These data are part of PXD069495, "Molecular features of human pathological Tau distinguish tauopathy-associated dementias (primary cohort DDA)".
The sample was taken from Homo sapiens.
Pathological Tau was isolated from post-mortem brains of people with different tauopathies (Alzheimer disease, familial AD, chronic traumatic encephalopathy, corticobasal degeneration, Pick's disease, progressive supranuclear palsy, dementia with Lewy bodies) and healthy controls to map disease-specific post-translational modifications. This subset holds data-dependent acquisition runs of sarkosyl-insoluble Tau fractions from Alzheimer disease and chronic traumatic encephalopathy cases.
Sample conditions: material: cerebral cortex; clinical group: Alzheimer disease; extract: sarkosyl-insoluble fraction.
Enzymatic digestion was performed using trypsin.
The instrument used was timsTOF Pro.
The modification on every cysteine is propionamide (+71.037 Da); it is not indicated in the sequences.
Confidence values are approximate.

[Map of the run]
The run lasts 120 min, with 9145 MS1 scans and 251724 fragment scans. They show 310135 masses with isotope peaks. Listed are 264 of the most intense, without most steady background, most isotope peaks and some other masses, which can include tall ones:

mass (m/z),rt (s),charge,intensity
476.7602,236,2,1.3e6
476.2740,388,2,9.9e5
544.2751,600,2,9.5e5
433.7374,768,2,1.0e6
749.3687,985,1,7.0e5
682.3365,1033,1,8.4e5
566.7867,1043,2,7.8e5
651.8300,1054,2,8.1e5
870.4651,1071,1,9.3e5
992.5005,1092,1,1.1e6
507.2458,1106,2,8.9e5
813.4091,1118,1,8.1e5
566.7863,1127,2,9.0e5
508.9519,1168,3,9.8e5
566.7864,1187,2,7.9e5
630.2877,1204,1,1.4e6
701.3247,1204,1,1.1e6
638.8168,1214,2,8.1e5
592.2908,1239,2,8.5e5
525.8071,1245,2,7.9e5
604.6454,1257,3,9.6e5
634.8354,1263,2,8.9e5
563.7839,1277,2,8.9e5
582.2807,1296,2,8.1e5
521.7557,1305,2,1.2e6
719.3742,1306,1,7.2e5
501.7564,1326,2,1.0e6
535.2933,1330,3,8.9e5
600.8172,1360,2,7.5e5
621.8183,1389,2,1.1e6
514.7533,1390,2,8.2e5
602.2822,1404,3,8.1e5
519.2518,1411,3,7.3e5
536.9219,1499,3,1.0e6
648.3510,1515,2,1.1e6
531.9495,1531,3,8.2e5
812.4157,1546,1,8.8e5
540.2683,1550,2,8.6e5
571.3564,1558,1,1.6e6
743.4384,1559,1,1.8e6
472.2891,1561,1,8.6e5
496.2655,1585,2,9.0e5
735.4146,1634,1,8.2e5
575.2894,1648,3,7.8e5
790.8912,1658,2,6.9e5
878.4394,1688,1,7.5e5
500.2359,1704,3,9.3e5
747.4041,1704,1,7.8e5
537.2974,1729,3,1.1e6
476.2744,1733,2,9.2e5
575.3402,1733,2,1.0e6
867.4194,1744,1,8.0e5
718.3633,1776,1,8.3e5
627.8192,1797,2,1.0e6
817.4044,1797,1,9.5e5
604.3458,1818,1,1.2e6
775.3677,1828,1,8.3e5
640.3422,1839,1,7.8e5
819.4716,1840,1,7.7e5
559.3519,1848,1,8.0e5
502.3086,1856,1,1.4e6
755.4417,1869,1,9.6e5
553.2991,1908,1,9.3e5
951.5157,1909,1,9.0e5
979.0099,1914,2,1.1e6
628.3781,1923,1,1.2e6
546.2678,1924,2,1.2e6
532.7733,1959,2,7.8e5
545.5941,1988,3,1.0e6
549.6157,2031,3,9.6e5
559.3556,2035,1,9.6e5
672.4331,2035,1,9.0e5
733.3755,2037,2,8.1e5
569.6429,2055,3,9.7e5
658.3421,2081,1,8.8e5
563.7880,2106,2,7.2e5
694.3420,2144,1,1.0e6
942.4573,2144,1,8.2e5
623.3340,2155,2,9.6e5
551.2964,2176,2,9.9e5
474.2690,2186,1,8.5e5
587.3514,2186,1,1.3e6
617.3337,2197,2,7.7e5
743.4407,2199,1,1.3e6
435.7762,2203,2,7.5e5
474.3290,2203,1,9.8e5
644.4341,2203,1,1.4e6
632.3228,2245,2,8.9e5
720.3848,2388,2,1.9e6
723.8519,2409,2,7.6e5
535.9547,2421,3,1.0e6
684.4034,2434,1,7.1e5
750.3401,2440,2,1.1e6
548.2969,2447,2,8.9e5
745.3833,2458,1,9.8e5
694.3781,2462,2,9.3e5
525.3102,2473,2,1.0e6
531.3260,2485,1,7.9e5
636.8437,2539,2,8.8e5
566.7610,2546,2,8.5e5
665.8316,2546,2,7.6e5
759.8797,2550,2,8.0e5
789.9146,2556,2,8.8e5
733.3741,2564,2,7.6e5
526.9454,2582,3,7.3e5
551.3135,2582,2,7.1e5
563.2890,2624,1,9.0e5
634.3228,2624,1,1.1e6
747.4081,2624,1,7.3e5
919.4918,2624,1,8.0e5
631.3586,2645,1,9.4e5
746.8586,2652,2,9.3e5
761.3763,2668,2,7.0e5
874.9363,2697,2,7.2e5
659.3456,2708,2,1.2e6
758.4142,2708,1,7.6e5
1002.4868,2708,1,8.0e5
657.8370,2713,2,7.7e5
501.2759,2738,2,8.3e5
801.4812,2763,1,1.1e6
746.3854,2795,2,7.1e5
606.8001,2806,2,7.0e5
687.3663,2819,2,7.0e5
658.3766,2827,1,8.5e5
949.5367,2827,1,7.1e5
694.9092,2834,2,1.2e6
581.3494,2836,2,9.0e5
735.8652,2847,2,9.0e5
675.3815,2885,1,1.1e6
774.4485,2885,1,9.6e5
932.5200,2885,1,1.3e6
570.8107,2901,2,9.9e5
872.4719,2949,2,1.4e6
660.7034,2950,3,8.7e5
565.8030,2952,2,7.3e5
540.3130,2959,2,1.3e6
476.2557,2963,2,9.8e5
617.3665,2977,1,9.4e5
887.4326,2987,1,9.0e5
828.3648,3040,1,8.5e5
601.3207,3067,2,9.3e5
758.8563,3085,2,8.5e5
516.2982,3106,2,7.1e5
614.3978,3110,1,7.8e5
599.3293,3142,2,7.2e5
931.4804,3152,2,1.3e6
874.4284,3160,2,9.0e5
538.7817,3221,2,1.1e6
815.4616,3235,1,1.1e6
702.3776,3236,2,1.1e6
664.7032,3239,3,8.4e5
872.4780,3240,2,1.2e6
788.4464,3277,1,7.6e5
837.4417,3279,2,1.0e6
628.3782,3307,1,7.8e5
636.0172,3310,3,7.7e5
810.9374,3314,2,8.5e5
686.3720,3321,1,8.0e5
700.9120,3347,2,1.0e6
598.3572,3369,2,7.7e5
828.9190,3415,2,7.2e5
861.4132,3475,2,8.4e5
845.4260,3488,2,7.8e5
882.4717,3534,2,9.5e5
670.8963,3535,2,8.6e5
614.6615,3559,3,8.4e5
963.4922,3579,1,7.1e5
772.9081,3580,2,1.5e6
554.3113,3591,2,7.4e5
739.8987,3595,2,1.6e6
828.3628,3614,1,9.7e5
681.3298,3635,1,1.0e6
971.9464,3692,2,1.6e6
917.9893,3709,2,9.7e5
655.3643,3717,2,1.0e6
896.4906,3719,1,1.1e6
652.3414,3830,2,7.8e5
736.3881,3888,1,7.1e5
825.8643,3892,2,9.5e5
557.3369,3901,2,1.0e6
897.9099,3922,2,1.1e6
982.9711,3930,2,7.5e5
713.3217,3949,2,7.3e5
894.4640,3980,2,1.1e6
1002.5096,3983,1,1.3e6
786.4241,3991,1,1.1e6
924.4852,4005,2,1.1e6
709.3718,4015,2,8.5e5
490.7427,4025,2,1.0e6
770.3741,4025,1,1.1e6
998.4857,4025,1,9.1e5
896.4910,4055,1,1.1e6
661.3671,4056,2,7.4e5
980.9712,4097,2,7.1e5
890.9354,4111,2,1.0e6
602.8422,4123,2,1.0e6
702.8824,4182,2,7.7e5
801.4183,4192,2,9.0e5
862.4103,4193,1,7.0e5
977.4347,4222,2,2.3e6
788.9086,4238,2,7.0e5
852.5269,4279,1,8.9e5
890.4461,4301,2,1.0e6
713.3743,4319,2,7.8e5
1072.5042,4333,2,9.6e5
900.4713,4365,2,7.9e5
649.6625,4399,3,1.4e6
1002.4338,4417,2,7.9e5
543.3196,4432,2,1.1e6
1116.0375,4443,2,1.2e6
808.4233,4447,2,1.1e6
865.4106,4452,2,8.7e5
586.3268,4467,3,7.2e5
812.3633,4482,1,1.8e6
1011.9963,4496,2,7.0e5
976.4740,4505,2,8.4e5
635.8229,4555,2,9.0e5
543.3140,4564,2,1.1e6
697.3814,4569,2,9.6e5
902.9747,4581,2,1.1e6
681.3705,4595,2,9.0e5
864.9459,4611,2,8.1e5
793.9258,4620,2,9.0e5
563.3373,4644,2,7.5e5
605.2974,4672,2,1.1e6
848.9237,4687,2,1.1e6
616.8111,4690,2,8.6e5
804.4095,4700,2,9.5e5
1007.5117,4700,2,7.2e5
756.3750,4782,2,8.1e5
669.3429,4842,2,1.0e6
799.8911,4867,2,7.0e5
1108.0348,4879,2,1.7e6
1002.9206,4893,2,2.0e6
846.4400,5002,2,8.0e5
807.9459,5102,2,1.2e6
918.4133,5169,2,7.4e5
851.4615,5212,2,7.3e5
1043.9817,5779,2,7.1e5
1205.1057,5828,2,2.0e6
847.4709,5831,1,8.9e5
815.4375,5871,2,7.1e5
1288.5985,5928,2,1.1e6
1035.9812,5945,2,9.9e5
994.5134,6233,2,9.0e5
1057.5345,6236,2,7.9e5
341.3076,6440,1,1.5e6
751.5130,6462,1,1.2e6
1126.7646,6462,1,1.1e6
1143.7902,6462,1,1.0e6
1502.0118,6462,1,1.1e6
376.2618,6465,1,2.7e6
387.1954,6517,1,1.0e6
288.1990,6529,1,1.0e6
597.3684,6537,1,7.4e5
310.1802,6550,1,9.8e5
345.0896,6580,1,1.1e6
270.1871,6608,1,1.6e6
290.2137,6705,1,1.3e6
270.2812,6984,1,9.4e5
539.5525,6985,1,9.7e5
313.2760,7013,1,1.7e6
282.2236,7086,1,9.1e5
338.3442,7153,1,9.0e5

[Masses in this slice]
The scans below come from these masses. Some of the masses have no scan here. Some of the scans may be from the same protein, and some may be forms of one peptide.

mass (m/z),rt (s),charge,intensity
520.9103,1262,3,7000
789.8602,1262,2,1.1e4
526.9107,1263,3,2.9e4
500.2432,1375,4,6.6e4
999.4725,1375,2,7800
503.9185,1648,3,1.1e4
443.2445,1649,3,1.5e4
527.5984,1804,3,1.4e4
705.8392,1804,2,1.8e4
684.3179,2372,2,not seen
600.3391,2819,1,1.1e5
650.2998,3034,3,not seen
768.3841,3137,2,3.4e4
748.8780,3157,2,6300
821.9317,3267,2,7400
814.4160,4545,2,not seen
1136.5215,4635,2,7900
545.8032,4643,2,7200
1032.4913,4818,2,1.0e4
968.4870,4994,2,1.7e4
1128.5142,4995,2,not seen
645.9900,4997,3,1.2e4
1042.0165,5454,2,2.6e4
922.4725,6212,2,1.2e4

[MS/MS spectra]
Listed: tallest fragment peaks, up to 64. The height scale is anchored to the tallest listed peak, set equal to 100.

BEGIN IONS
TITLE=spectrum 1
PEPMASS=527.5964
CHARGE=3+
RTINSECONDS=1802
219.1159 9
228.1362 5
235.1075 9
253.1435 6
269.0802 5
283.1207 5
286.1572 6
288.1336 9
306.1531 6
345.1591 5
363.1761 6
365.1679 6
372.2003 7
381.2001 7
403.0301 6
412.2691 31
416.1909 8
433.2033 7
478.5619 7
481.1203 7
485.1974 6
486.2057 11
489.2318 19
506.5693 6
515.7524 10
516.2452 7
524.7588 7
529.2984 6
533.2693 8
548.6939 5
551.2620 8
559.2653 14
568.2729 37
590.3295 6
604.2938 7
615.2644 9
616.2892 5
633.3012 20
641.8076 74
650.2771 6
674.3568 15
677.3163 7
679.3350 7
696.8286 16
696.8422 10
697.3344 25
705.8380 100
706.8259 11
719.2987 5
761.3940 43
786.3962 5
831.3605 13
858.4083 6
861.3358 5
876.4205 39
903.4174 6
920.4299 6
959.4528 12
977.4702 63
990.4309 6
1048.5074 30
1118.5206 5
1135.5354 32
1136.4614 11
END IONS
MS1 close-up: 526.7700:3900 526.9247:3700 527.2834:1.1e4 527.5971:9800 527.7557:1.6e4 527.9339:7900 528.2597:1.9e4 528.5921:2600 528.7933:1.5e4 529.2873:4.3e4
Call: AVGAFSATDSFDHKK
Match confidence: 99%
Could also be: none
Labelled peaks:
  228.1362 b3+
  235.1075 FS internal
  372.2003 y6-H2O++
  381.2001 y6++
  412.2691 y3+
  489.2318 y8++
  515.7524 y9-H2O++
  516.2452 y9-NH3++
  524.7588 y9++
  533.2693 b6+
  559.2653 y10-H2O++
  568.2729 y10++
  633.3012 y11-NH3++
  641.8076 y11++
  674.3568 y5+
  677.3163 y12++
  696.8286 y13-H2O++
  697.3344 y13-NH3++
  705.8380 y13++
  761.3940 y6+
  858.4083 y7-H2O+
  876.4205 y7+
  959.4528 y8-H2O+
  977.4702 y8+
  1048.5074 y9+
  1118.5206 y10-NH3+
  1135.5354 y10+

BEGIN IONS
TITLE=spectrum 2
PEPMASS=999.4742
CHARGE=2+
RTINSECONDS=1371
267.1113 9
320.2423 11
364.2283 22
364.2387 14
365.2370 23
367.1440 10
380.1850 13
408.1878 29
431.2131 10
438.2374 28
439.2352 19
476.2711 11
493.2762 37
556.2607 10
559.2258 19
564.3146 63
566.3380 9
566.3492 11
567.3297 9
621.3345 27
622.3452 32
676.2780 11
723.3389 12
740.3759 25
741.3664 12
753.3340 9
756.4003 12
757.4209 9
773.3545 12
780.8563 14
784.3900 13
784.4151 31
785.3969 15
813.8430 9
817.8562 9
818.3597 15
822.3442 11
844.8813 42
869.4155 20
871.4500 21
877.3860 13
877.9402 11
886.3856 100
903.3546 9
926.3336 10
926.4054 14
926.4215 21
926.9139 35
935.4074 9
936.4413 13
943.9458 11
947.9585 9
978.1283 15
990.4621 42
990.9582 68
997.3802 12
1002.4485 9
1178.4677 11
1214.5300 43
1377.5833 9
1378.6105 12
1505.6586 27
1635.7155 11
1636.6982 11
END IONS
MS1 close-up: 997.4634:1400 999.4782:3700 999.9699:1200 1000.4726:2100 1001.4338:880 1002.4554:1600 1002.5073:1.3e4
Call: IIHEAGYSEEECKQYK
Match confidence: 99%
Could also be: none
Labelled peaks:
  267.1113 HE internal
  364.2387 b3+
  438.2374 y3+
  493.2762 b4+
  556.2607 b10-H2O++
  564.3146 b5+
  566.3380 y4+
  621.3345 b6+
  723.3389 y5-NH3+
  740.3759 y5+
  753.3340 y12++
  756.4003 a7+
  780.8563 b13++
  784.3900 b7+
  817.8562 y13++
  818.3597 y13++ 13C
  844.8813 b14++
  869.4155 y6+
  877.3860 y14-H2O++
  886.3856 y14++
  926.4215 b15++
  990.4621 precursor-H2O++
  990.9582 precursor-NH3++
  1214.5300 y9+
  1377.5833 y10+
  1505.6586 y12+

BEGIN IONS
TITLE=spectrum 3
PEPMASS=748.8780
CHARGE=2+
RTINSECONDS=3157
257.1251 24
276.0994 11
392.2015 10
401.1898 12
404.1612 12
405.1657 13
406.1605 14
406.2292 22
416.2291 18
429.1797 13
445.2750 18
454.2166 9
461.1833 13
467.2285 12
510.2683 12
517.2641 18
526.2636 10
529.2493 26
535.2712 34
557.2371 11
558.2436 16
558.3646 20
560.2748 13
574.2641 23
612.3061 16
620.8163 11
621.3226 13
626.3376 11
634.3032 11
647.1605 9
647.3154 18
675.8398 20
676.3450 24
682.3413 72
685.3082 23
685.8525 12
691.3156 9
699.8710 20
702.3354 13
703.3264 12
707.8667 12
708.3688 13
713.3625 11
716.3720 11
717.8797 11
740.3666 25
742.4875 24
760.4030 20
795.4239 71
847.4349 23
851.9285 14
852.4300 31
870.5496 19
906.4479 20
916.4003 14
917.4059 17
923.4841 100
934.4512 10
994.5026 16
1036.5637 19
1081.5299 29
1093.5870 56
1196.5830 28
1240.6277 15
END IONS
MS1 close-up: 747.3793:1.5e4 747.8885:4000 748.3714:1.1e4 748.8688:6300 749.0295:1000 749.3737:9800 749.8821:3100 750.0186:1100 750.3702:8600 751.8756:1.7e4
Call: AGQM[Oxidation]GIQLFETSAK
Match confidence: 99%
Could also be: none
Labelled peaks:
  257.1251 b3+
  276.0994 QM[Oxidation] internal
  404.1612 b4+
  406.2292 y4+
  461.1833 b5+
  510.2683 y9-NH3++
  517.2641 y5-H2O+
  535.2712 y5+
  557.2371 b6-NH3+
  574.2641 b6+
  612.3061 y11-NH3++
  620.8163 y11++
  621.3226 y11++ 13C
  675.8398 y12-H2O++
  676.3450 y12-H2O++ 13C
  682.3413 y6+
  685.3082 b7-NH3+
  702.3354 b7+
  713.3625 y13++
  740.3666 precursor-NH3++
  795.4239 y7+
  906.4479 y8-NH3+
  923.4841 y8+
  1036.5637 y9+
  1093.5870 y10+
  1240.6277 y11+

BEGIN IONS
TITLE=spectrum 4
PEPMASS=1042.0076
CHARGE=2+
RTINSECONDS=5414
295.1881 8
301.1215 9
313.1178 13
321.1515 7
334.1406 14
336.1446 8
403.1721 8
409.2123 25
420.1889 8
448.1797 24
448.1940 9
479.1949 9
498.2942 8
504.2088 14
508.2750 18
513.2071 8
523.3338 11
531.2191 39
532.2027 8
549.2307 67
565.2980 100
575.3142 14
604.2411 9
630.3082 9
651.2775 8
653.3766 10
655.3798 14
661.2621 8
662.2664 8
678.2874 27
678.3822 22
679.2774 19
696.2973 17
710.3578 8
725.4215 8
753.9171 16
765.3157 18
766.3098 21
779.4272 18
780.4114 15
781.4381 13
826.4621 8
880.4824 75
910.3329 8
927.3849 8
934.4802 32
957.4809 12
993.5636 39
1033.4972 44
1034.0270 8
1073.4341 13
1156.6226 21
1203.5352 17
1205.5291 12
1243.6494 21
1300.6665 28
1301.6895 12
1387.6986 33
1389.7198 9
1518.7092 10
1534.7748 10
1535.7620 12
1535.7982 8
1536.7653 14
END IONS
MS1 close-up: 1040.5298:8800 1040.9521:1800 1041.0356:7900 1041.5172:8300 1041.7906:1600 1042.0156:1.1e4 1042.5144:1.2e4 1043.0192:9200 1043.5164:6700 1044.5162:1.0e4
Call: FADNTFSGSYITTIGVDFK
Match confidence: 99%
Could also be: none
Labelled peaks:
  334.1406 b3+
  409.2123 y3+
  420.1889 a4+
  448.1797 b4+
  508.2750 y4+
  531.2191 b5-H2O+
  532.2027 b5-NH3+
  549.2307 b5+
  565.2980 y5+
  678.2874 b6-H2O+
  678.3822 y6+
  679.2774 b6-NH3+
  696.2973 b6+
  765.3157 b7-H2O+
  766.3098 b7-NH3+
  779.4272 y7+
  880.4824 y8+
  927.3849 b9+
  993.5636 y9+
  1033.4972 precursor-NH3++
  1073.4341 b10-NH3+
  1156.6226 y10+
  1203.5352 b11+
  1243.6494 y11+
  1300.6665 y12+
  1387.6986 y13+
  1518.7092 b14+
  1534.7748 y14+

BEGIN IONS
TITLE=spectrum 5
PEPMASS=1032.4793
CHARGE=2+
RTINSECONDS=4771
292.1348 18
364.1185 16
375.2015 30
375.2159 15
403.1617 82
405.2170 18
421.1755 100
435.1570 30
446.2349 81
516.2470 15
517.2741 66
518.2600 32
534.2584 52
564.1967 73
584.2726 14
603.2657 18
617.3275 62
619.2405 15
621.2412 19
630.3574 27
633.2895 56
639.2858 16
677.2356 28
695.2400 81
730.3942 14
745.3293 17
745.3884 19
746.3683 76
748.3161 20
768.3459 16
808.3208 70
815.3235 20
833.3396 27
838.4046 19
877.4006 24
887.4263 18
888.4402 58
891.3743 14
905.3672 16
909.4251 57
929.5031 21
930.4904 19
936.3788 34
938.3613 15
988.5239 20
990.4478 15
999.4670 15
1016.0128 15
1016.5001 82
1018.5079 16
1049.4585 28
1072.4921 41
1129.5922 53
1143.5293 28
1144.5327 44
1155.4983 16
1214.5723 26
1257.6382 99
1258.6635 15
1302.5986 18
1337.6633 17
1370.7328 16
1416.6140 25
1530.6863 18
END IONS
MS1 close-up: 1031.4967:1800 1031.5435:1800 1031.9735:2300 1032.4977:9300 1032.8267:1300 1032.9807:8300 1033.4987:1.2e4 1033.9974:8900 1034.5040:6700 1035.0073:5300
Call: EYQLNDSAAYYLN[Deamidated]DLDR
Match confidence: 90%
Could also be: none
Labelled peaks:
  403.1617 b3-H2O+
  405.2170 YQL internal
  421.1755 b3+
  516.2470 b4-H2O+
  518.2600 y4+
  534.2584 b4+
  633.2895 y5+
  745.3293 b6-H2O+
  746.3683 y6+
  833.3396 b7-NH3+
  877.4006 y15-H2O++
  909.4251 y7+
  1072.4921 y8+
  1143.5293 y9+
  1155.4983 b10+
  1214.5723 y10+
  1416.6140 y12+
  1530.6863 y13+

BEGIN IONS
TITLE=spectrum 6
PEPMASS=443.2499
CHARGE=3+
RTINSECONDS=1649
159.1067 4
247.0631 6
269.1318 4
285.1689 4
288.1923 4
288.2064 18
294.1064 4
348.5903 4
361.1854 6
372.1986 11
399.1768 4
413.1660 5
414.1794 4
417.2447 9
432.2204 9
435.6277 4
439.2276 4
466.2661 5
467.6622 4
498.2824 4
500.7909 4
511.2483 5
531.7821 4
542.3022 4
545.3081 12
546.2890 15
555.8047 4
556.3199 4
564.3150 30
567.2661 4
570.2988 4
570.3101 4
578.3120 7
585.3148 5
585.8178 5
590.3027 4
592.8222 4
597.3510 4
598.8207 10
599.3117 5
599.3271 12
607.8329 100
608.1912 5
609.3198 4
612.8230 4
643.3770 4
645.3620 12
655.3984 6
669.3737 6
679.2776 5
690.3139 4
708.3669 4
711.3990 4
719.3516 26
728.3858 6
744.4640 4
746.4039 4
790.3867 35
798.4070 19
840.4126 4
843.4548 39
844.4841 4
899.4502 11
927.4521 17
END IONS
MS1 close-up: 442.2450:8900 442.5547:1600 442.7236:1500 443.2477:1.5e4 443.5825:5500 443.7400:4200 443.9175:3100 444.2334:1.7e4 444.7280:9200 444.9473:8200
Call: LSQRPTVEELR
Match confidence: 99%
Could also be: none
Labelled peaks:
  285.1689 QR internal
  288.2064 y2+
  372.1986 SQR internal
  417.2447 y3+
  546.2890 y4+
  555.8047 y9-NH3++
  564.3150 y9++
  598.8207 y10-H2O++
  599.3117 y10-NH3++
  599.3271 y10-H2O++ 13C
  607.8329 y10++
  645.3620 y5+
  728.3858 y6-H2O+
  746.4039 y6+
  843.4548 y7+

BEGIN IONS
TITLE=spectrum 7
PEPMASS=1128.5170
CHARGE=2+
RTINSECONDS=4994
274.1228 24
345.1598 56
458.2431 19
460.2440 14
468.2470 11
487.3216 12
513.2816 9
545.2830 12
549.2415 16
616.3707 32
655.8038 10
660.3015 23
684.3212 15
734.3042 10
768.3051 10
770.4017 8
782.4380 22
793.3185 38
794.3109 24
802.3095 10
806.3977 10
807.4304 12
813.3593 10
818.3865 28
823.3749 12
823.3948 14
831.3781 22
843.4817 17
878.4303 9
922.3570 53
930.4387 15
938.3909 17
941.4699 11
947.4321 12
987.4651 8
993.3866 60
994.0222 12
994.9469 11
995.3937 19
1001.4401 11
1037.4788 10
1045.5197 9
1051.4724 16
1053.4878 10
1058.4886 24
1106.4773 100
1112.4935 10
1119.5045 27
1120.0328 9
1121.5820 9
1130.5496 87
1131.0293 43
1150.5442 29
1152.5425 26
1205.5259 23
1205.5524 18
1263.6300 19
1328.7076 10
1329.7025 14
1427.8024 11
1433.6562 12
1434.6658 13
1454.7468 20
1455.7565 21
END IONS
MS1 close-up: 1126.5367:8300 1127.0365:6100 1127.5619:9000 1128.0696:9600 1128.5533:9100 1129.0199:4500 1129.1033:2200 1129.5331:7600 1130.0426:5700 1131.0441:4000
Call: CVALSDYDLVLAEDEEMNR
Match confidence: 99%
Could also be: none
Labelled peaks:
  274.1228 b2+
  345.1598 b3+
  458.2431 b4+
  545.2830 b5+
  549.2415 y4+
  660.3015 b6+
  793.3185 y6+
  823.3749 b7+
  922.3570 y7+
  938.3909 b8+
  947.4321 y16-H2O++
  993.3866 y8+
  1051.4724 b9+
  1106.4773 y9+
  1119.5045 precursor-H2O++
  1150.5442 b10+
  1205.5524 y10+
  1263.6300 b11+
  1433.6562 y12+
  1434.6658 y12+ 13C

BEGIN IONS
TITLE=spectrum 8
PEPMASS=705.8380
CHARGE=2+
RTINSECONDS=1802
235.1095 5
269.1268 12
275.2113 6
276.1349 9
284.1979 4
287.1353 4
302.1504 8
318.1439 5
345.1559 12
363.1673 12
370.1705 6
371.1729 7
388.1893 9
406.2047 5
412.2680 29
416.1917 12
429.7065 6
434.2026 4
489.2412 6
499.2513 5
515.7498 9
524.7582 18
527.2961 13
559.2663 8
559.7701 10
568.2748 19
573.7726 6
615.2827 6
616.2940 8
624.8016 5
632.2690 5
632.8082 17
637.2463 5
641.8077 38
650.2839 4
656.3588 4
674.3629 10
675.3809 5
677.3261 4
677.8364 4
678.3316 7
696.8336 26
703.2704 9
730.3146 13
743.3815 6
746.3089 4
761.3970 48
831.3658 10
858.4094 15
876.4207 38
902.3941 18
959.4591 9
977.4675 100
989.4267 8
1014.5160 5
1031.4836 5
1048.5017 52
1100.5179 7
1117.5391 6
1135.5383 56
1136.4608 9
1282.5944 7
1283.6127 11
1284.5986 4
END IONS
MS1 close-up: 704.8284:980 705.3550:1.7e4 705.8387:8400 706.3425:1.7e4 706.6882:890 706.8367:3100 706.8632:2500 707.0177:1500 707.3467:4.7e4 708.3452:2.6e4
Compared with scan 1, this peptide measures about 170.11 Da lighter. The two peak together, so the shorter may have broken off the longer in the ion source. Recurring here: scan 1's y8+, y8++, y9+, y9++, y10+, y10++, y11++ and y12++. Moved by the same mass: that scan's b6+ to 363.1673 (b4+ here).
Call: GAFSATDSFDHKK
Match confidence: 99%
Could also be: none
Labelled peaks:
  235.1095 FS internal
  275.2113 y2+
  276.1349 b3+
  345.1559 b4-H2O+
  363.1673 b4+
  412.2680 y3+
  416.1917 b5-H2O+
  429.7065 y7-H2O++
  434.2026 b5+
  489.2412 y8++
  515.7498 y9-H2O++
  524.7582 y9++
  527.2961 y4+
  559.2663 y10-H2O++
  559.7701 y10-H2O++ 13C
  568.2748 y10++
  632.2690 b7-H2O+
  632.8082 y11-H2O++
  641.8077 y11++
  650.2839 b7+
  656.3588 y5-H2O+
  674.3629 y5+
  677.3261 y12++
  696.8336 precursor-H2O++
  743.3815 y6-H2O+
  761.3970 y6+
  858.4094 y7-H2O+
  876.4207 y7+
  959.4591 y8-H2O+
  977.4675 y8+
  1031.4836 y9-NH3+
  1048.5017 y9+
  1117.5391 y10-H2O+
  1135.5383 y10+
  1136.4608 b11+
  1282.5944 y11+

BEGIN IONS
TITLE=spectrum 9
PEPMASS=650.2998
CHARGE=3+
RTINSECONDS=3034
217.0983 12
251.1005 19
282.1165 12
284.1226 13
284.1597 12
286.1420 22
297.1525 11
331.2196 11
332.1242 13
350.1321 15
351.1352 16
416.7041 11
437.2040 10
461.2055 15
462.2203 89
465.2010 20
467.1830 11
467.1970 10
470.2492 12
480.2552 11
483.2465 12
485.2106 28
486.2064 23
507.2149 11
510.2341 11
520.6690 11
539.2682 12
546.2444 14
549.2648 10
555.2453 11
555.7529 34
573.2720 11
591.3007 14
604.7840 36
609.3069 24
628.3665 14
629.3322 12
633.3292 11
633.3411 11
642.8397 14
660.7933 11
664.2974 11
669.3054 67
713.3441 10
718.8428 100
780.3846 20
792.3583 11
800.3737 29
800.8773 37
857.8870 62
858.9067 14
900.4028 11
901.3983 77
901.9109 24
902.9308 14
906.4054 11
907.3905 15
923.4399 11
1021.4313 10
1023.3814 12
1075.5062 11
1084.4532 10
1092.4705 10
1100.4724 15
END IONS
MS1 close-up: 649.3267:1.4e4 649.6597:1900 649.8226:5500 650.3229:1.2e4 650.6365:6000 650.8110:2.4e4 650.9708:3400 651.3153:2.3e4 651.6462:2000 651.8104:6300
Call: FSDYVEVADAQDYDRR
Match confidence: 99%
Could also be: none
Labelled peaks:
  217.0983 b2-H2O+
  331.2196 y2+
  332.1242 b3-H2O+
  350.1321 b3+
  462.2203 y7++
  546.2444 y9-H2O++
  555.2453 y9++
  591.3007 y4-H2O+
  604.7840 y10++
  609.3069 y4+
  660.7933 y11-NH3++
  669.3054 y11++
  718.8428 y12++
  800.3737 y13++
  800.8773 y13++ 13C
  857.8870 y14++
  901.3983 y15++
  906.4054 y7-NH3+
  923.4399 y7+
  1021.4313 y8-NH3+
  1092.4705 y9-NH3+

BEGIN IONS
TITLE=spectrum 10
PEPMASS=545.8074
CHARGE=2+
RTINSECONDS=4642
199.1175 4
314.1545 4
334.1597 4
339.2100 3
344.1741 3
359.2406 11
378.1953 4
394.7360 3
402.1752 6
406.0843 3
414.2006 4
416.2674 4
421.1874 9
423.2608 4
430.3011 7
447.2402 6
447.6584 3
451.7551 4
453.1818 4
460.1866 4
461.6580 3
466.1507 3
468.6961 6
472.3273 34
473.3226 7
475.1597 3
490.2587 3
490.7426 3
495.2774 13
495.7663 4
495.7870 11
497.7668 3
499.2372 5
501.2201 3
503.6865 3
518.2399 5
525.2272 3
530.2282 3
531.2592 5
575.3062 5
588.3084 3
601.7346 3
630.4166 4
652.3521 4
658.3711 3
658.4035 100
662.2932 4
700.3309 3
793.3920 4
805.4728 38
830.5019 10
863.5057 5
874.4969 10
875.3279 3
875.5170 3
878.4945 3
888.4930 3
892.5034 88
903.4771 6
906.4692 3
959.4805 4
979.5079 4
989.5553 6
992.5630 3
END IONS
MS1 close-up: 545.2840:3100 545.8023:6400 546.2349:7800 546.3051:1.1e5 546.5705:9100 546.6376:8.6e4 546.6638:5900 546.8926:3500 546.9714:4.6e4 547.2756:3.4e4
Call: TPSFWILAR
Match confidence: 99%
Could also be: none
Labelled peaks:
  359.2406 y3+
  421.1874 SFW internal
  447.2402 FWI internal
  472.3273 y4+
  495.2774 y8++
  518.2399 PSFW internal
  658.4035 y5+
  805.4728 y6+
  874.4969 y7-H2O+
  892.5034 y7+
  989.5553 y8+

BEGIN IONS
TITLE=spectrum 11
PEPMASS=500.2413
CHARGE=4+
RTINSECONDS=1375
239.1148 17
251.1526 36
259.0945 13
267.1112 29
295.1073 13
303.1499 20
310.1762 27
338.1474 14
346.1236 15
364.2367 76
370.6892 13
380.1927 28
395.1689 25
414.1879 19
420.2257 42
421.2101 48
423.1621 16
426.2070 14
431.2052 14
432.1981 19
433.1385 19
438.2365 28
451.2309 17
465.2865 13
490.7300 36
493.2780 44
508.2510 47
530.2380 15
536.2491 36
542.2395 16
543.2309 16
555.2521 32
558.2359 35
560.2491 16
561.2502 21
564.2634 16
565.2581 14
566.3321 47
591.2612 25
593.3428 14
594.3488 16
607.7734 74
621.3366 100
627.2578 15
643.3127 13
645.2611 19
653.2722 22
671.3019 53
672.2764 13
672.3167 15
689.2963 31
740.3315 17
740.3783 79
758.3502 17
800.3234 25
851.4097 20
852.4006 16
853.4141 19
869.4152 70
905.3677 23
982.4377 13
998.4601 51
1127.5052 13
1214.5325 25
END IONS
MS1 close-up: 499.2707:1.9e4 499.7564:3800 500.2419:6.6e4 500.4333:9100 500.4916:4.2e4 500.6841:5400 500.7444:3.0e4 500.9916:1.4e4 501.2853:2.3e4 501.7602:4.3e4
Same neutral mass as scan 2, in a different charge state and at about the same time. Recurring here: that scan's b3+, b4+, b6+, y3+, y4+, y5+, y6+ and y9+.
Call: IIHEAGYSEEECKQYK
Match confidence: 99%
Could also be: none
Labelled peaks:
  239.1148 HE-CO internal
  251.1526 IH internal
  259.0945 EE internal
  267.1112 HE internal
  303.1499 CK internal
  310.1762 y2+
  338.1474 HEA internal
  346.1236 SEE internal
  364.2367 b3+
  370.6892 y5++
  380.1927 IHE internal
  395.1689 HEAG internal
  420.2257 y3-H2O+
  421.2101 y3-NH3+
  426.2070 y6-H2O++
  431.2052 CKQ internal
  433.1385 EEC internal
  438.2365 y3+
  451.2309 IHEA internal
  465.2865 a4+
  490.7300 y7-H2O++
  493.2780 b4+
  555.2521 y8-H2O++
  560.2491 ECKQ internal
  564.2634 y8++
  565.2581 b10++
  566.3321 y4+
  591.2612 y14+++
  593.3428 a6+
  607.7734 y9++
  621.3366 b6+
  689.2963 y10++
  740.3783 y5+
  851.4097 y6-H2O+
  852.4006 y6-NH3+
  853.4141 b8-H2O+
  869.4152 y6+
  998.4601 y7+
  1127.5052 y8+
  1214.5325 y9+

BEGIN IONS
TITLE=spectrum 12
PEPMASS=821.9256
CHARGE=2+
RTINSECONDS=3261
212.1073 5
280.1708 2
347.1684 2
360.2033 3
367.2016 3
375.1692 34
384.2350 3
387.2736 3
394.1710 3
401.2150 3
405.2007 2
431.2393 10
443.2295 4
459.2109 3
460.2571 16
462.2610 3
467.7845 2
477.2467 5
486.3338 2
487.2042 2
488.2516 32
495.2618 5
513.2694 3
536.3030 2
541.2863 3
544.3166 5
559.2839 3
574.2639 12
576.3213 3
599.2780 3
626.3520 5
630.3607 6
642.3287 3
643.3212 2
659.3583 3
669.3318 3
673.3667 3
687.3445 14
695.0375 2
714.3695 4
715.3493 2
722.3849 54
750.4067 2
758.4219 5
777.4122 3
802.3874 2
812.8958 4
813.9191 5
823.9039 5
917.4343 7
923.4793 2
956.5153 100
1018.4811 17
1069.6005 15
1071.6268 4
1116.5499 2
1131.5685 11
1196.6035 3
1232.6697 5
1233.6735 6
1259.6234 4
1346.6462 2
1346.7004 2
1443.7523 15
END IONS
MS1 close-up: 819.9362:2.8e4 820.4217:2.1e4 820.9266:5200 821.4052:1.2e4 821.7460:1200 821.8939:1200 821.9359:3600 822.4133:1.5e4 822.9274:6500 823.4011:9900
Call: AQPNYIPTQQDVLR
Match confidence: 99%
Could also be: none
Labelled peaks:
  375.1692 PNY internal
  387.2736 y3+
  394.1710 b4-NH3+
  488.2516 PNYI internal
  574.2639 b5+
  630.3607 y5+
  669.3318 b6-H2O+
  687.3445 b6+
  722.3849 y12++
  758.4219 y6+
  777.4122 y13-H2O++
  956.5153 y8+
  1069.6005 y9+
  1232.6697 y10+
  1233.6735 y10+ 13C
  1346.7004 y11+
  1443.7523 y12+

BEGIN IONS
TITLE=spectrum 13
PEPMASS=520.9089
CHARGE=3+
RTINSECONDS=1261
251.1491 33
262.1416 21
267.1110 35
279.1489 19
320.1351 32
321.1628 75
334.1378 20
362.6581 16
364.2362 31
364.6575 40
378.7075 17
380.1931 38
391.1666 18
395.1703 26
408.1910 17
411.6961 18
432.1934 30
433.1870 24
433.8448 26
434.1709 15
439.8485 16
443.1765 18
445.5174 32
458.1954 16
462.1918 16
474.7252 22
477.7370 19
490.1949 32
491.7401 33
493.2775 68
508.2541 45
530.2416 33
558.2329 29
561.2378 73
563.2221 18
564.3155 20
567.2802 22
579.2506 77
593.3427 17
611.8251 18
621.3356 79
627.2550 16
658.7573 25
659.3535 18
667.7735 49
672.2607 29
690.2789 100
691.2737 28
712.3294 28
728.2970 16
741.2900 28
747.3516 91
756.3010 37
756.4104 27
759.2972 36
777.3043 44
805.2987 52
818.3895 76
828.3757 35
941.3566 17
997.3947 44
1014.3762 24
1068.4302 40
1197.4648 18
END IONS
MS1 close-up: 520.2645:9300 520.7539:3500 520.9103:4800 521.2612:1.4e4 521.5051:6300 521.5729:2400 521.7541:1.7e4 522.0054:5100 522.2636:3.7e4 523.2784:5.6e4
Relative to scan 2, this peptide measures about 437.23 Da lighter. Shared peaks include scan 2's b3+, b4+, b5+ and b6+. Shifted by that mass, divided by the ion's charge: that scan's y9+ to 777.3043 (y6+ here), y12+ to 1068.4302 (y9+ here), y14++ to 667.7735 (y11++ here).
Call: IIHEAGYSE[Dehydrated]EECK
Match confidence: 60%
Could also be: IIHEAGYSEEE[Dehydrated]CK (15%); IIHEAGYSEE[Dehydrated]ECK (5%); IIHEAGYS[Dehydrated]EEECK (5%)
The peaks do not settle the modification site.
Labelled peaks under the best match:
  251.1491 IH internal
  267.1110 HE internal
  321.1628 y2+
  364.2362 b3+
  380.1931 IHE internal
  395.1703 HEAG internal
  432.1934 y3-H2O+
  445.5174 y11+++
  490.1949 y8-H2O++
  491.7401 b9++
  493.2775 b4+
  561.2378 y4-H2O+
  564.3155 b5+
  579.2506 y4+
  593.3427 a6+
  621.3356 b6+
  658.7573 y11-H2O++
  667.7735 y11++
  672.2607 y5-H2O+
  690.2789 y5+
  759.2972 y6-H2O+
  777.3043 y6+
  997.3947 y8+
  1068.4302 y9+
  1197.4648 y10+

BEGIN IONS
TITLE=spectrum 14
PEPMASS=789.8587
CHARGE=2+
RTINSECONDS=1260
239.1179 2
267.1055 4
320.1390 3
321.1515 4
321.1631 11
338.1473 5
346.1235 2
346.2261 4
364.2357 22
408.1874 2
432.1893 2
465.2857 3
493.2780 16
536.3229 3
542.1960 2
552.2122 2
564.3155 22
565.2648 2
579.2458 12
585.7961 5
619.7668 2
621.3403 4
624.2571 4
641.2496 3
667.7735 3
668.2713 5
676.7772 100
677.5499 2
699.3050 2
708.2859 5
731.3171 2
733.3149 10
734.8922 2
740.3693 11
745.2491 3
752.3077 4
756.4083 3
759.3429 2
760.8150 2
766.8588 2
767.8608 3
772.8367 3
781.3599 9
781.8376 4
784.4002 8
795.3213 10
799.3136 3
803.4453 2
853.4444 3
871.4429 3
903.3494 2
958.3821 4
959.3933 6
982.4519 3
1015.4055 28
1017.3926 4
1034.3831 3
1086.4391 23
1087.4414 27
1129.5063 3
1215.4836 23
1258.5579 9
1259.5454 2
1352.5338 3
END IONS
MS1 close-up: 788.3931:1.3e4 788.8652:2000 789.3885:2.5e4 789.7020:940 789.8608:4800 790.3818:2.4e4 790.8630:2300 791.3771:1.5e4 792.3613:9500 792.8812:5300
Against scan 2, this peptide measures about 419.23 Da lighter. Shared peaks include scan 2's b3+, b4+, b5+, b6+ and b7+. Moved by the same mass, divided by the ion's charge: scan 2's y12+ to 1086.4391 (y9+ here), y14++ to 676.7772 (y11++ here).
Call: IIHEAGYSEEECK
Match confidence: 99%
Could also be: none
Labelled peaks:
  321.1631 y2+
  338.1473 HEA internal
  346.1235 SEE internal
  346.2261 b3-H2O+
  364.2357 b3+
  432.1893 y3-H2O+
  465.2857 a4+
  493.2780 b4+
  536.3229 a5+
  564.3155 b5+
  565.2648 b10++
  579.2458 y4+
  621.3403 b6+
  667.7735 y11-H2O++
  668.2713 y11-NH3++
  676.7772 y11++
  708.2859 y5+
  733.3149 y12++
  756.4083 a7+
  784.4002 b7+
  795.3213 y6+
  871.4429 b8+
  958.3821 y7+
  982.4519 b9-H2O+
  1015.4055 y8+
  1086.4391 y9+
  1087.4414 y9+ 13C
  1129.5063 b10+
  1215.4836 y10+
  1258.5579 b11+
  1352.5338 y11+

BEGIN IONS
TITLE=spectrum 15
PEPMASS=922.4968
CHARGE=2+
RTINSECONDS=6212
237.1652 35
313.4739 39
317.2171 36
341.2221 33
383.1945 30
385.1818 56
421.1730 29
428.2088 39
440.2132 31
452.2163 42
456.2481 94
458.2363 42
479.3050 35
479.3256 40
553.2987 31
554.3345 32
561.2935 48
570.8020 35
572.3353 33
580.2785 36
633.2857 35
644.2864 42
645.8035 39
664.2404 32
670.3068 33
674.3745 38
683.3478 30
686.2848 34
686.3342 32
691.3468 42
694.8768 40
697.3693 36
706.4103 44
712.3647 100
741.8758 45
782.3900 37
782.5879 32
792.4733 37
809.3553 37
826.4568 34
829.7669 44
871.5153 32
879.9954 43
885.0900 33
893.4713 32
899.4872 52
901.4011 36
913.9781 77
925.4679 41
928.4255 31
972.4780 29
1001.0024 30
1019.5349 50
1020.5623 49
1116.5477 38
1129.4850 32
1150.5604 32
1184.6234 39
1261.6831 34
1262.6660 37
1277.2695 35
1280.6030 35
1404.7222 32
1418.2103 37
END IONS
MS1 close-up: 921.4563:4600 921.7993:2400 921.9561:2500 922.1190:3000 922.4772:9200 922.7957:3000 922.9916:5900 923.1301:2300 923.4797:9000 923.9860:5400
Call: VDLQQQIMTIIDELGK
Match confidence: 90%
Could also be: none
Labelled peaks:
  317.2171 y3+
  456.2481 b4+
  561.2935 y5+
  674.3745 y6+
  694.8768 y12++
  712.3647 b6+
  913.9781 precursor-NH3++
  1019.5349 y9+

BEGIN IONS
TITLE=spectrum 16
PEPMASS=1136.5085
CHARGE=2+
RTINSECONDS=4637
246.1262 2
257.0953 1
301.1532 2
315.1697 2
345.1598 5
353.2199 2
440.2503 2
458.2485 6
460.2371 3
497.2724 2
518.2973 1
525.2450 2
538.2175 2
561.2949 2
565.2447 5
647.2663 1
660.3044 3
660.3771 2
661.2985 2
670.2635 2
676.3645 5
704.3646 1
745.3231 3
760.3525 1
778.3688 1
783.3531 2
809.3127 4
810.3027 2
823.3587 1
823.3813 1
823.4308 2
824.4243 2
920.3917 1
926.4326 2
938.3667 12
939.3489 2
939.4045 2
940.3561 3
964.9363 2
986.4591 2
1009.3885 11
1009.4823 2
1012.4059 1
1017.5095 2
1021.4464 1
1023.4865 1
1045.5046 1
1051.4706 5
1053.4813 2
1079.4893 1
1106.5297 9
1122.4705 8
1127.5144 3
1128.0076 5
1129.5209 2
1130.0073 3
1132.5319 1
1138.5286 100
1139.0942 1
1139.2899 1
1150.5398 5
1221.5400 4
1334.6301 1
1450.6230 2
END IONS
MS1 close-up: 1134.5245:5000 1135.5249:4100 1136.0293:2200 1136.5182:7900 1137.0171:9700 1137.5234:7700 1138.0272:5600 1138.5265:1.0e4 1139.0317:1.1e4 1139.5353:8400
Relative to scan 7, the neutral mass is about 15.98 Da heavier. Recurring here: that scan's b3+, b4+, b6+, b7+, b9+ and b10+. Shifted by that mass: scan 7's y6+ to 809.3127, y8+ to 1009.3885, y9+ to 1122.4705, y10+ to 1221.5400.
Call: CVALSDYDLVLAEDEEM[Oxidation]NR
Match confidence: 99%
Could also be: none
Labelled peaks:
  246.1262 a2+
  345.1598 b3+
  458.2485 b4+
  565.2447 y4+
  660.3044 b6+
  809.3127 y6+
  823.3587 b7+
  920.3917 b8-H2O+
  938.3667 y7+
  1009.3885 y8+
  1023.4865 a9+
  1051.4706 b9+
  1122.4705 y9+
  1127.5144 precursor-H2O++
  1128.0076 precursor-NH3++
  1132.5319 b10-H2O+
  1150.5398 b10+
  1221.5400 y10+
  1334.6301 y11+

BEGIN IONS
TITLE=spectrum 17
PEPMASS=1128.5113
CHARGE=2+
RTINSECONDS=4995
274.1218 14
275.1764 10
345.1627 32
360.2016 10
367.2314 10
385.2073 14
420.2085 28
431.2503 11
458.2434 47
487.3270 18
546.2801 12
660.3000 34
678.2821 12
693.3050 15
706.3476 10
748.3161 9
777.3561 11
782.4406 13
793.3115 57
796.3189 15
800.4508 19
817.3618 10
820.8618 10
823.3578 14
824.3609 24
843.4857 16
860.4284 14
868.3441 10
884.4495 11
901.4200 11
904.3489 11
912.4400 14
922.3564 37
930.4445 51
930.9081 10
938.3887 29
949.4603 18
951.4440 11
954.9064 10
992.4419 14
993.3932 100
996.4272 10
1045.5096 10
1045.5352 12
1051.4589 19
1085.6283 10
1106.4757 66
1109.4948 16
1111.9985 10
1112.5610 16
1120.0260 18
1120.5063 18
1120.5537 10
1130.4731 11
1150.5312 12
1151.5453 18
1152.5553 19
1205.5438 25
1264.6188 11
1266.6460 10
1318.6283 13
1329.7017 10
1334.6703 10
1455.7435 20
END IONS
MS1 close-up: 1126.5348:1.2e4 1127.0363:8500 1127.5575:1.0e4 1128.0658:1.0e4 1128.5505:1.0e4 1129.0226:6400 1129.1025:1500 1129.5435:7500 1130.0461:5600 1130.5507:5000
The same precursor as scan 7 and at about the same time. The peaks in common include scan 7's b7+, b8+, b10+, y6+, y7+, y8+, y9+ and y10+.
Call: CVALSDYDLVLAEDEEMNR
Match confidence: 99%
Could also be: none
Labelled peaks:
  274.1218 b2+
  345.1627 b3+
  458.2434 b4+
  660.3000 b6+
  678.2821 y5+
  793.3115 y6+
  823.3578 b7+
  904.3489 y7-H2O+
  922.3564 y7+
  938.3887 b8+
  993.3932 y8+
  1106.4757 y9+
  1150.5312 b10+
  1205.5438 y10+
  1318.6283 y11+
  1334.6703 b12+

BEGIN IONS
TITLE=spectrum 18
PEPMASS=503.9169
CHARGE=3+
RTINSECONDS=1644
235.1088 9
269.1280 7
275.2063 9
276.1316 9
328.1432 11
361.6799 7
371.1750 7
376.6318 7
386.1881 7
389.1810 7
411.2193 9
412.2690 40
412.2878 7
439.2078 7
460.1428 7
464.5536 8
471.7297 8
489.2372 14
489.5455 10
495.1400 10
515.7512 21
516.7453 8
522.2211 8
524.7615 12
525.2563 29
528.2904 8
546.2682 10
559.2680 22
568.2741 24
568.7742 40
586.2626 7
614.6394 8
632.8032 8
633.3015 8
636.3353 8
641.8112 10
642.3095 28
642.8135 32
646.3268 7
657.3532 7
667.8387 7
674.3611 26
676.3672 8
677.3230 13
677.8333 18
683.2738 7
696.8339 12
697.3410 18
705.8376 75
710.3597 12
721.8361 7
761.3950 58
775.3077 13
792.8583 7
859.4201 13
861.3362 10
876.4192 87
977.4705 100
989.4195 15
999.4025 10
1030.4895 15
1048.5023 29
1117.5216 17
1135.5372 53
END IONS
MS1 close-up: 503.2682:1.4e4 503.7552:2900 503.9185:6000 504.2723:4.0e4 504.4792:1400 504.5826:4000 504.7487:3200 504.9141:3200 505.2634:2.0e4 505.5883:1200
Against scan 1, the neutral mass is about 71.04 Da lighter. Recurring here: scan 1's y8++, y9+, y9++, y10+, y10++, y11++, y12++ and y13++.
Call: VGAFSATDSFDHKK
Match confidence: 99%
Could also be: none
Labelled peaks:
  235.1088 FS internal
  275.2063 y2+
  412.2690 y3+
  489.2372 y8++
  515.7512 y9-H2O++
  524.7615 y9++
  559.2680 y10-H2O++
  568.2741 y10++
  632.8032 y11-H2O++
  633.3015 y11-NH3++
  641.8112 y11++
  674.3611 y5+
  677.3230 y12++
  696.8339 y13-H2O++
  697.3410 y13-H2O++ 13C
  705.8376 y13++
  761.3950 y6+
  876.4192 y7+
  977.4705 y8+
  1030.4895 y9-H2O+
  1048.5023 y9+
  1117.5216 y10-H2O+
  1135.5372 y10+

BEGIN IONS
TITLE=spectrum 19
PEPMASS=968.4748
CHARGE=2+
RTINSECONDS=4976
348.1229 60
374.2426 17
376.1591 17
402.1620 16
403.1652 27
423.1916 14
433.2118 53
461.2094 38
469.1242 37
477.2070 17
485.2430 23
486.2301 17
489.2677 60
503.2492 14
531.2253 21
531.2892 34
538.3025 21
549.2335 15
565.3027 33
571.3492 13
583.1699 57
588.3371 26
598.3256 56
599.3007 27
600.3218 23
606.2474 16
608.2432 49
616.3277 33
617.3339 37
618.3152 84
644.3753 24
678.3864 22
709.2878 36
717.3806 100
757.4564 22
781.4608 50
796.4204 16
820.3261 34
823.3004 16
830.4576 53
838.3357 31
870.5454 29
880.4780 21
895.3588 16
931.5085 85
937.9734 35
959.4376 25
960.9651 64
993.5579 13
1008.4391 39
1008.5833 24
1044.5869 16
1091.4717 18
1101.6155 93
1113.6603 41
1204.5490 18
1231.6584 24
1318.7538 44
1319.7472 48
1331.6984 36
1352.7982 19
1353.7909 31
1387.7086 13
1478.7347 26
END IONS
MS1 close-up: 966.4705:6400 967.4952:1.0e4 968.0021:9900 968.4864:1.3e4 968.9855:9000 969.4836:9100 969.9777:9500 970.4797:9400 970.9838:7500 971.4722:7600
Against scan 4, the neutral mass is about 147.07 Da lighter. Shared peaks include scan 4's y5+, y6+, y8+, y9+ and y13+. Shifted by that mass: that scan's b5+ to 402.1620 (b4+ here), b6+ to 549.2335 (b5+ here).
Call: ADNTFSGSYITTIGVDFK
Match confidence: 85%
Could also be: none of these (15%)
Labelled peaks:
  402.1620 b4+
  531.2253 b5-H2O+
  549.2335 b5+
  565.3027 y5+
  678.3864 y6+
  880.4780 y8+
  993.5579 y9+
  1387.7086 y13+

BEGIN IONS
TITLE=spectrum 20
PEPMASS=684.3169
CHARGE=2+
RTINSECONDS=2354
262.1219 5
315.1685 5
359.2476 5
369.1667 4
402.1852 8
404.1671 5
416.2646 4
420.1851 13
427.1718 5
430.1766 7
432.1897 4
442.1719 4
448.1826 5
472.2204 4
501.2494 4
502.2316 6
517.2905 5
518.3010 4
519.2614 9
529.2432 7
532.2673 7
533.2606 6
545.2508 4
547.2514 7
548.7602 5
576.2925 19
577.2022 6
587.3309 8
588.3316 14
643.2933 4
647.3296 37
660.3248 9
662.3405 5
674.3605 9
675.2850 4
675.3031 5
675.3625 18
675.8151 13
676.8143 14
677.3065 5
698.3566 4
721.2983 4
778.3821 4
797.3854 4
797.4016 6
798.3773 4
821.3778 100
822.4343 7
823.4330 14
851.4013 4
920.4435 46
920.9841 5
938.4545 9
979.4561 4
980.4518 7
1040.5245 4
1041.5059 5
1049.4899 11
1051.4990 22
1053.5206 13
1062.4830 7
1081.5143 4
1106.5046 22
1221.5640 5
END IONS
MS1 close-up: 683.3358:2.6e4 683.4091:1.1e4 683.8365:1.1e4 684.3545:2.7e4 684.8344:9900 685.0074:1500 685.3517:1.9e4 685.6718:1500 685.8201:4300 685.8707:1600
Call: GGFGEVCACQVR
Match confidence: 99%
Could also be: none
Labelled peaks:
  262.1219 b3+
  420.1851 a5+
  430.1766 b5-H2O+
  448.1826 b5+
  529.2432 b6-H2O+
  547.2514 b6+
  576.2925 y4+
  647.3296 y5+
  675.3031 precursor-H2O++
  721.2983 b7+
  821.3778 y6+
  920.4435 y7+
  1049.4899 y8+
  1106.5046 y9+

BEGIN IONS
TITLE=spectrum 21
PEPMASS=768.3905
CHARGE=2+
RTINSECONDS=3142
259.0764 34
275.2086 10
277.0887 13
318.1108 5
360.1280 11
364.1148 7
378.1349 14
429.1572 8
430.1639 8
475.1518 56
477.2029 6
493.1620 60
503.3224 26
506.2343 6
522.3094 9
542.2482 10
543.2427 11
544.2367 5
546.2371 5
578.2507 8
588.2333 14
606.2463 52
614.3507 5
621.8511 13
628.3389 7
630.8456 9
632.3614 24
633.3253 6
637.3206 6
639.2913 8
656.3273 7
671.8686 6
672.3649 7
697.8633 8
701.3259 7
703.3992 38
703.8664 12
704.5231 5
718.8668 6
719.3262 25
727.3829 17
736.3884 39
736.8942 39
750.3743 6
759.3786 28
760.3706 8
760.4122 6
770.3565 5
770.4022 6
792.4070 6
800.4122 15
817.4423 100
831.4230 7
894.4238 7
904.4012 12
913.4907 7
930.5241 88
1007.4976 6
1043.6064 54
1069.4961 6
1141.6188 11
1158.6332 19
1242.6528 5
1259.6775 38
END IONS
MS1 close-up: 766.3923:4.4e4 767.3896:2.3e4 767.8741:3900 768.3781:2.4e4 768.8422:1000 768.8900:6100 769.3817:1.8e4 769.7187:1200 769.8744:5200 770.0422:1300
Call: [Acetyl]-SM[Oxidation]TDLLNAEDIKK
Match confidence: 99%
Could also be: none
Labelled peaks:
  259.0764 b2-H2O+
  275.2086 y2+
  277.0887 b2+
  360.1280 b3-H2O+
  364.1148 M[Oxidation]TD internal
  378.1349 b3+
  475.1518 b4-H2O+
  477.2029 M[Oxidation]TDL internal
  493.1620 b4+
  503.3224 y4+
  522.3094 y9++
  542.2482 b5-CH4SO+
  578.2507 a5+
  588.2333 b5-H2O+
  606.2463 b5+
  614.3507 y5-H2O+
  632.3614 y5+
  671.8686 y12-CH4SO++
  672.3649 y12-CH4SO++ 13C
  701.3259 b6-H2O+
  703.3992 y6+
  703.8664 y12++
  719.3262 b6+
  736.3884 precursor-CH4SO++
  736.8942 precursor-CH4SO++ 13C
  759.3786 precursor-H2O++
  800.4122 y7-NH3+
  817.4423 y7+
  904.4012 b8+
  913.4907 y8-NH3+
  930.5241 y8+
  1043.6064 y9+
  1141.6188 y10-NH3+
  1158.6332 y10+
  1242.6528 y11-NH3+
  1259.6775 y11+

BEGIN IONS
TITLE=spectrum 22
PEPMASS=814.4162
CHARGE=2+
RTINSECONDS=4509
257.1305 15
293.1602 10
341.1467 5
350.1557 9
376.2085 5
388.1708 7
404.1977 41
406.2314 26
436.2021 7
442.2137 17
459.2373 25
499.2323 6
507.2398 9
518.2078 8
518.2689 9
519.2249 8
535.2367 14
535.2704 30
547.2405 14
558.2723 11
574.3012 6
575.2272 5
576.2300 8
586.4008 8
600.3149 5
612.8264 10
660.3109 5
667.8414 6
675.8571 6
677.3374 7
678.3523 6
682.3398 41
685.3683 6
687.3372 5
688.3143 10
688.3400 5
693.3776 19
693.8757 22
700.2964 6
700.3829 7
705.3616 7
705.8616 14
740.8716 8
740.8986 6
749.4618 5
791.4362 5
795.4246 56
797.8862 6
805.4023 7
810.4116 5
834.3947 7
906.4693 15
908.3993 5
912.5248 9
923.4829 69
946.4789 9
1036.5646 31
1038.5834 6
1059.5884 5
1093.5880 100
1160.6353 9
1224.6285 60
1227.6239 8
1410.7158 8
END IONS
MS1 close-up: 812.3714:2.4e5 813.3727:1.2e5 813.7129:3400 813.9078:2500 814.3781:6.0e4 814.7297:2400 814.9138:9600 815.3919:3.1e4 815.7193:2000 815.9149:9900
Against scan 3, this peptide measures about 131.08 Da heavier. Shared peaks include scan 3's y4+, y5+, y6+, y7+, y8+, y9+ and y10+. Moved by the same mass: that scan's b4+ to 535.2367 (b5+ here).
Call: FAGQMGIQLFETSAK
Match confidence: 99%
Could also be: none
Labelled peaks:
  404.1977 b4+
  406.2314 y4+
  507.2398 a5+
  518.2078 b5-NH3+
  535.2367 b5+
  535.2704 y5+
  575.2272 b6-NH3+
  612.8264 y11++
  667.8414 y12-H2O++
  682.3398 y6+
  687.3372 b7-H2O+
  688.3143 b7-NH3+
  705.3616 y13++
  740.8716 y14++
  795.4246 y7+
  805.4023 precursor-H2O++
  906.4693 y8-NH3+
  923.4829 y8+
  946.4789 b9+
  1036.5646 y9+
  1093.5880 y10+
  1224.6285 y11+

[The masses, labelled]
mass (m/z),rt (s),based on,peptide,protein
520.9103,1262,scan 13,IIHEAGYSE[Dehydrated]EECK (site uncertain),GNAI1
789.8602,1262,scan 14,IIHEAGYSEEECK,GNAI1
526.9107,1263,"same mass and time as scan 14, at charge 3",IIHEAGYSEEECK,GNAI1
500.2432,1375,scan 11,IIHEAGYSEEECKQYK,GNAI1
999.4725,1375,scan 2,IIHEAGYSEEECKQYK,GNAI1
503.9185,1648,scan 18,VGAFSATDSFDHKK,PVALB
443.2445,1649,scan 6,LSQRPTVEELR,PHACTR1
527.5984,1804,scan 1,AVGAFSATDSFDHKK,PVALB
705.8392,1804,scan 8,GAFSATDSFDHKK,PVALB
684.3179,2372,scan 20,GGFGEVCACQVR,GRK5 (or a close relative)
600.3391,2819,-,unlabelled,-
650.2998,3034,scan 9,FSDYVEVADAQDYDRR,PHACTR1
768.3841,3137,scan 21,[Acetyl]-SM[Oxidation]TDLLNAEDIKK,PVALB
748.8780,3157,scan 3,AGQM[Oxidation]GIQLFETSAK,RAB35
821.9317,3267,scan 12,AQPNYIPTQQDVLR,GNAI1
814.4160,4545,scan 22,FAGQMGIQLFETSAK,RAB35
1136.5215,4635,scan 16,CVALSDYDLVLAEDEEM[Oxidation]NR,GNAI1 (or a close relative)
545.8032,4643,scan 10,TPSFWILAR,NAE1
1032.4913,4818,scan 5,EYQLNDSAAYYLN[Deamidated]DLDR,GNAI1 (or a close relative)
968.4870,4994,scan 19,ADNTFSGSYITTIGVDFK,RAB35
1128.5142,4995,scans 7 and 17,CVALSDYDLVLAEDEEMNR,GNAI1 (or a close relative)
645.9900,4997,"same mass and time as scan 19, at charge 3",ADNTFSGSYITTIGVDFK,RAB35
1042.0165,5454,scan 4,FADNTFSGSYITTIGVDFK,RAB35
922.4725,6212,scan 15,VDLQQQIMTIIDELGK,ATAT1

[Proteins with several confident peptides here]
- Scans 1, 8, 18 and 21: 4 peptides of Parvalbumin alpha (PVALB, P20472). These scans cover residues 2-29 of its 110 residues.
- Scans 2, 5, 7, 11, 12, 13, 14, 16 and 17: 5 peptides of Guanine nucleotide-binding protein G(i) subunit alpha-1 (GNAI1, P63096). These scans cover residues 55-70, 145-161, 163-176 and 224-242 of its 354 residues. 2 of the peptides could also come from a close relative.
- Scans 3, 4, 19 and 22: 4 peptides of Ras-related protein Rab-35 (RAB35, Q15286). These scans cover residues 28-46 and 138-152 of its 201 residues.
- Scans 6 and 9: 2 peptides of Phosphatase and actin regulator 1 (PHACTR1, Q9C0D0). These scans cover residues 504-514 and 522-537 of its 580 residues.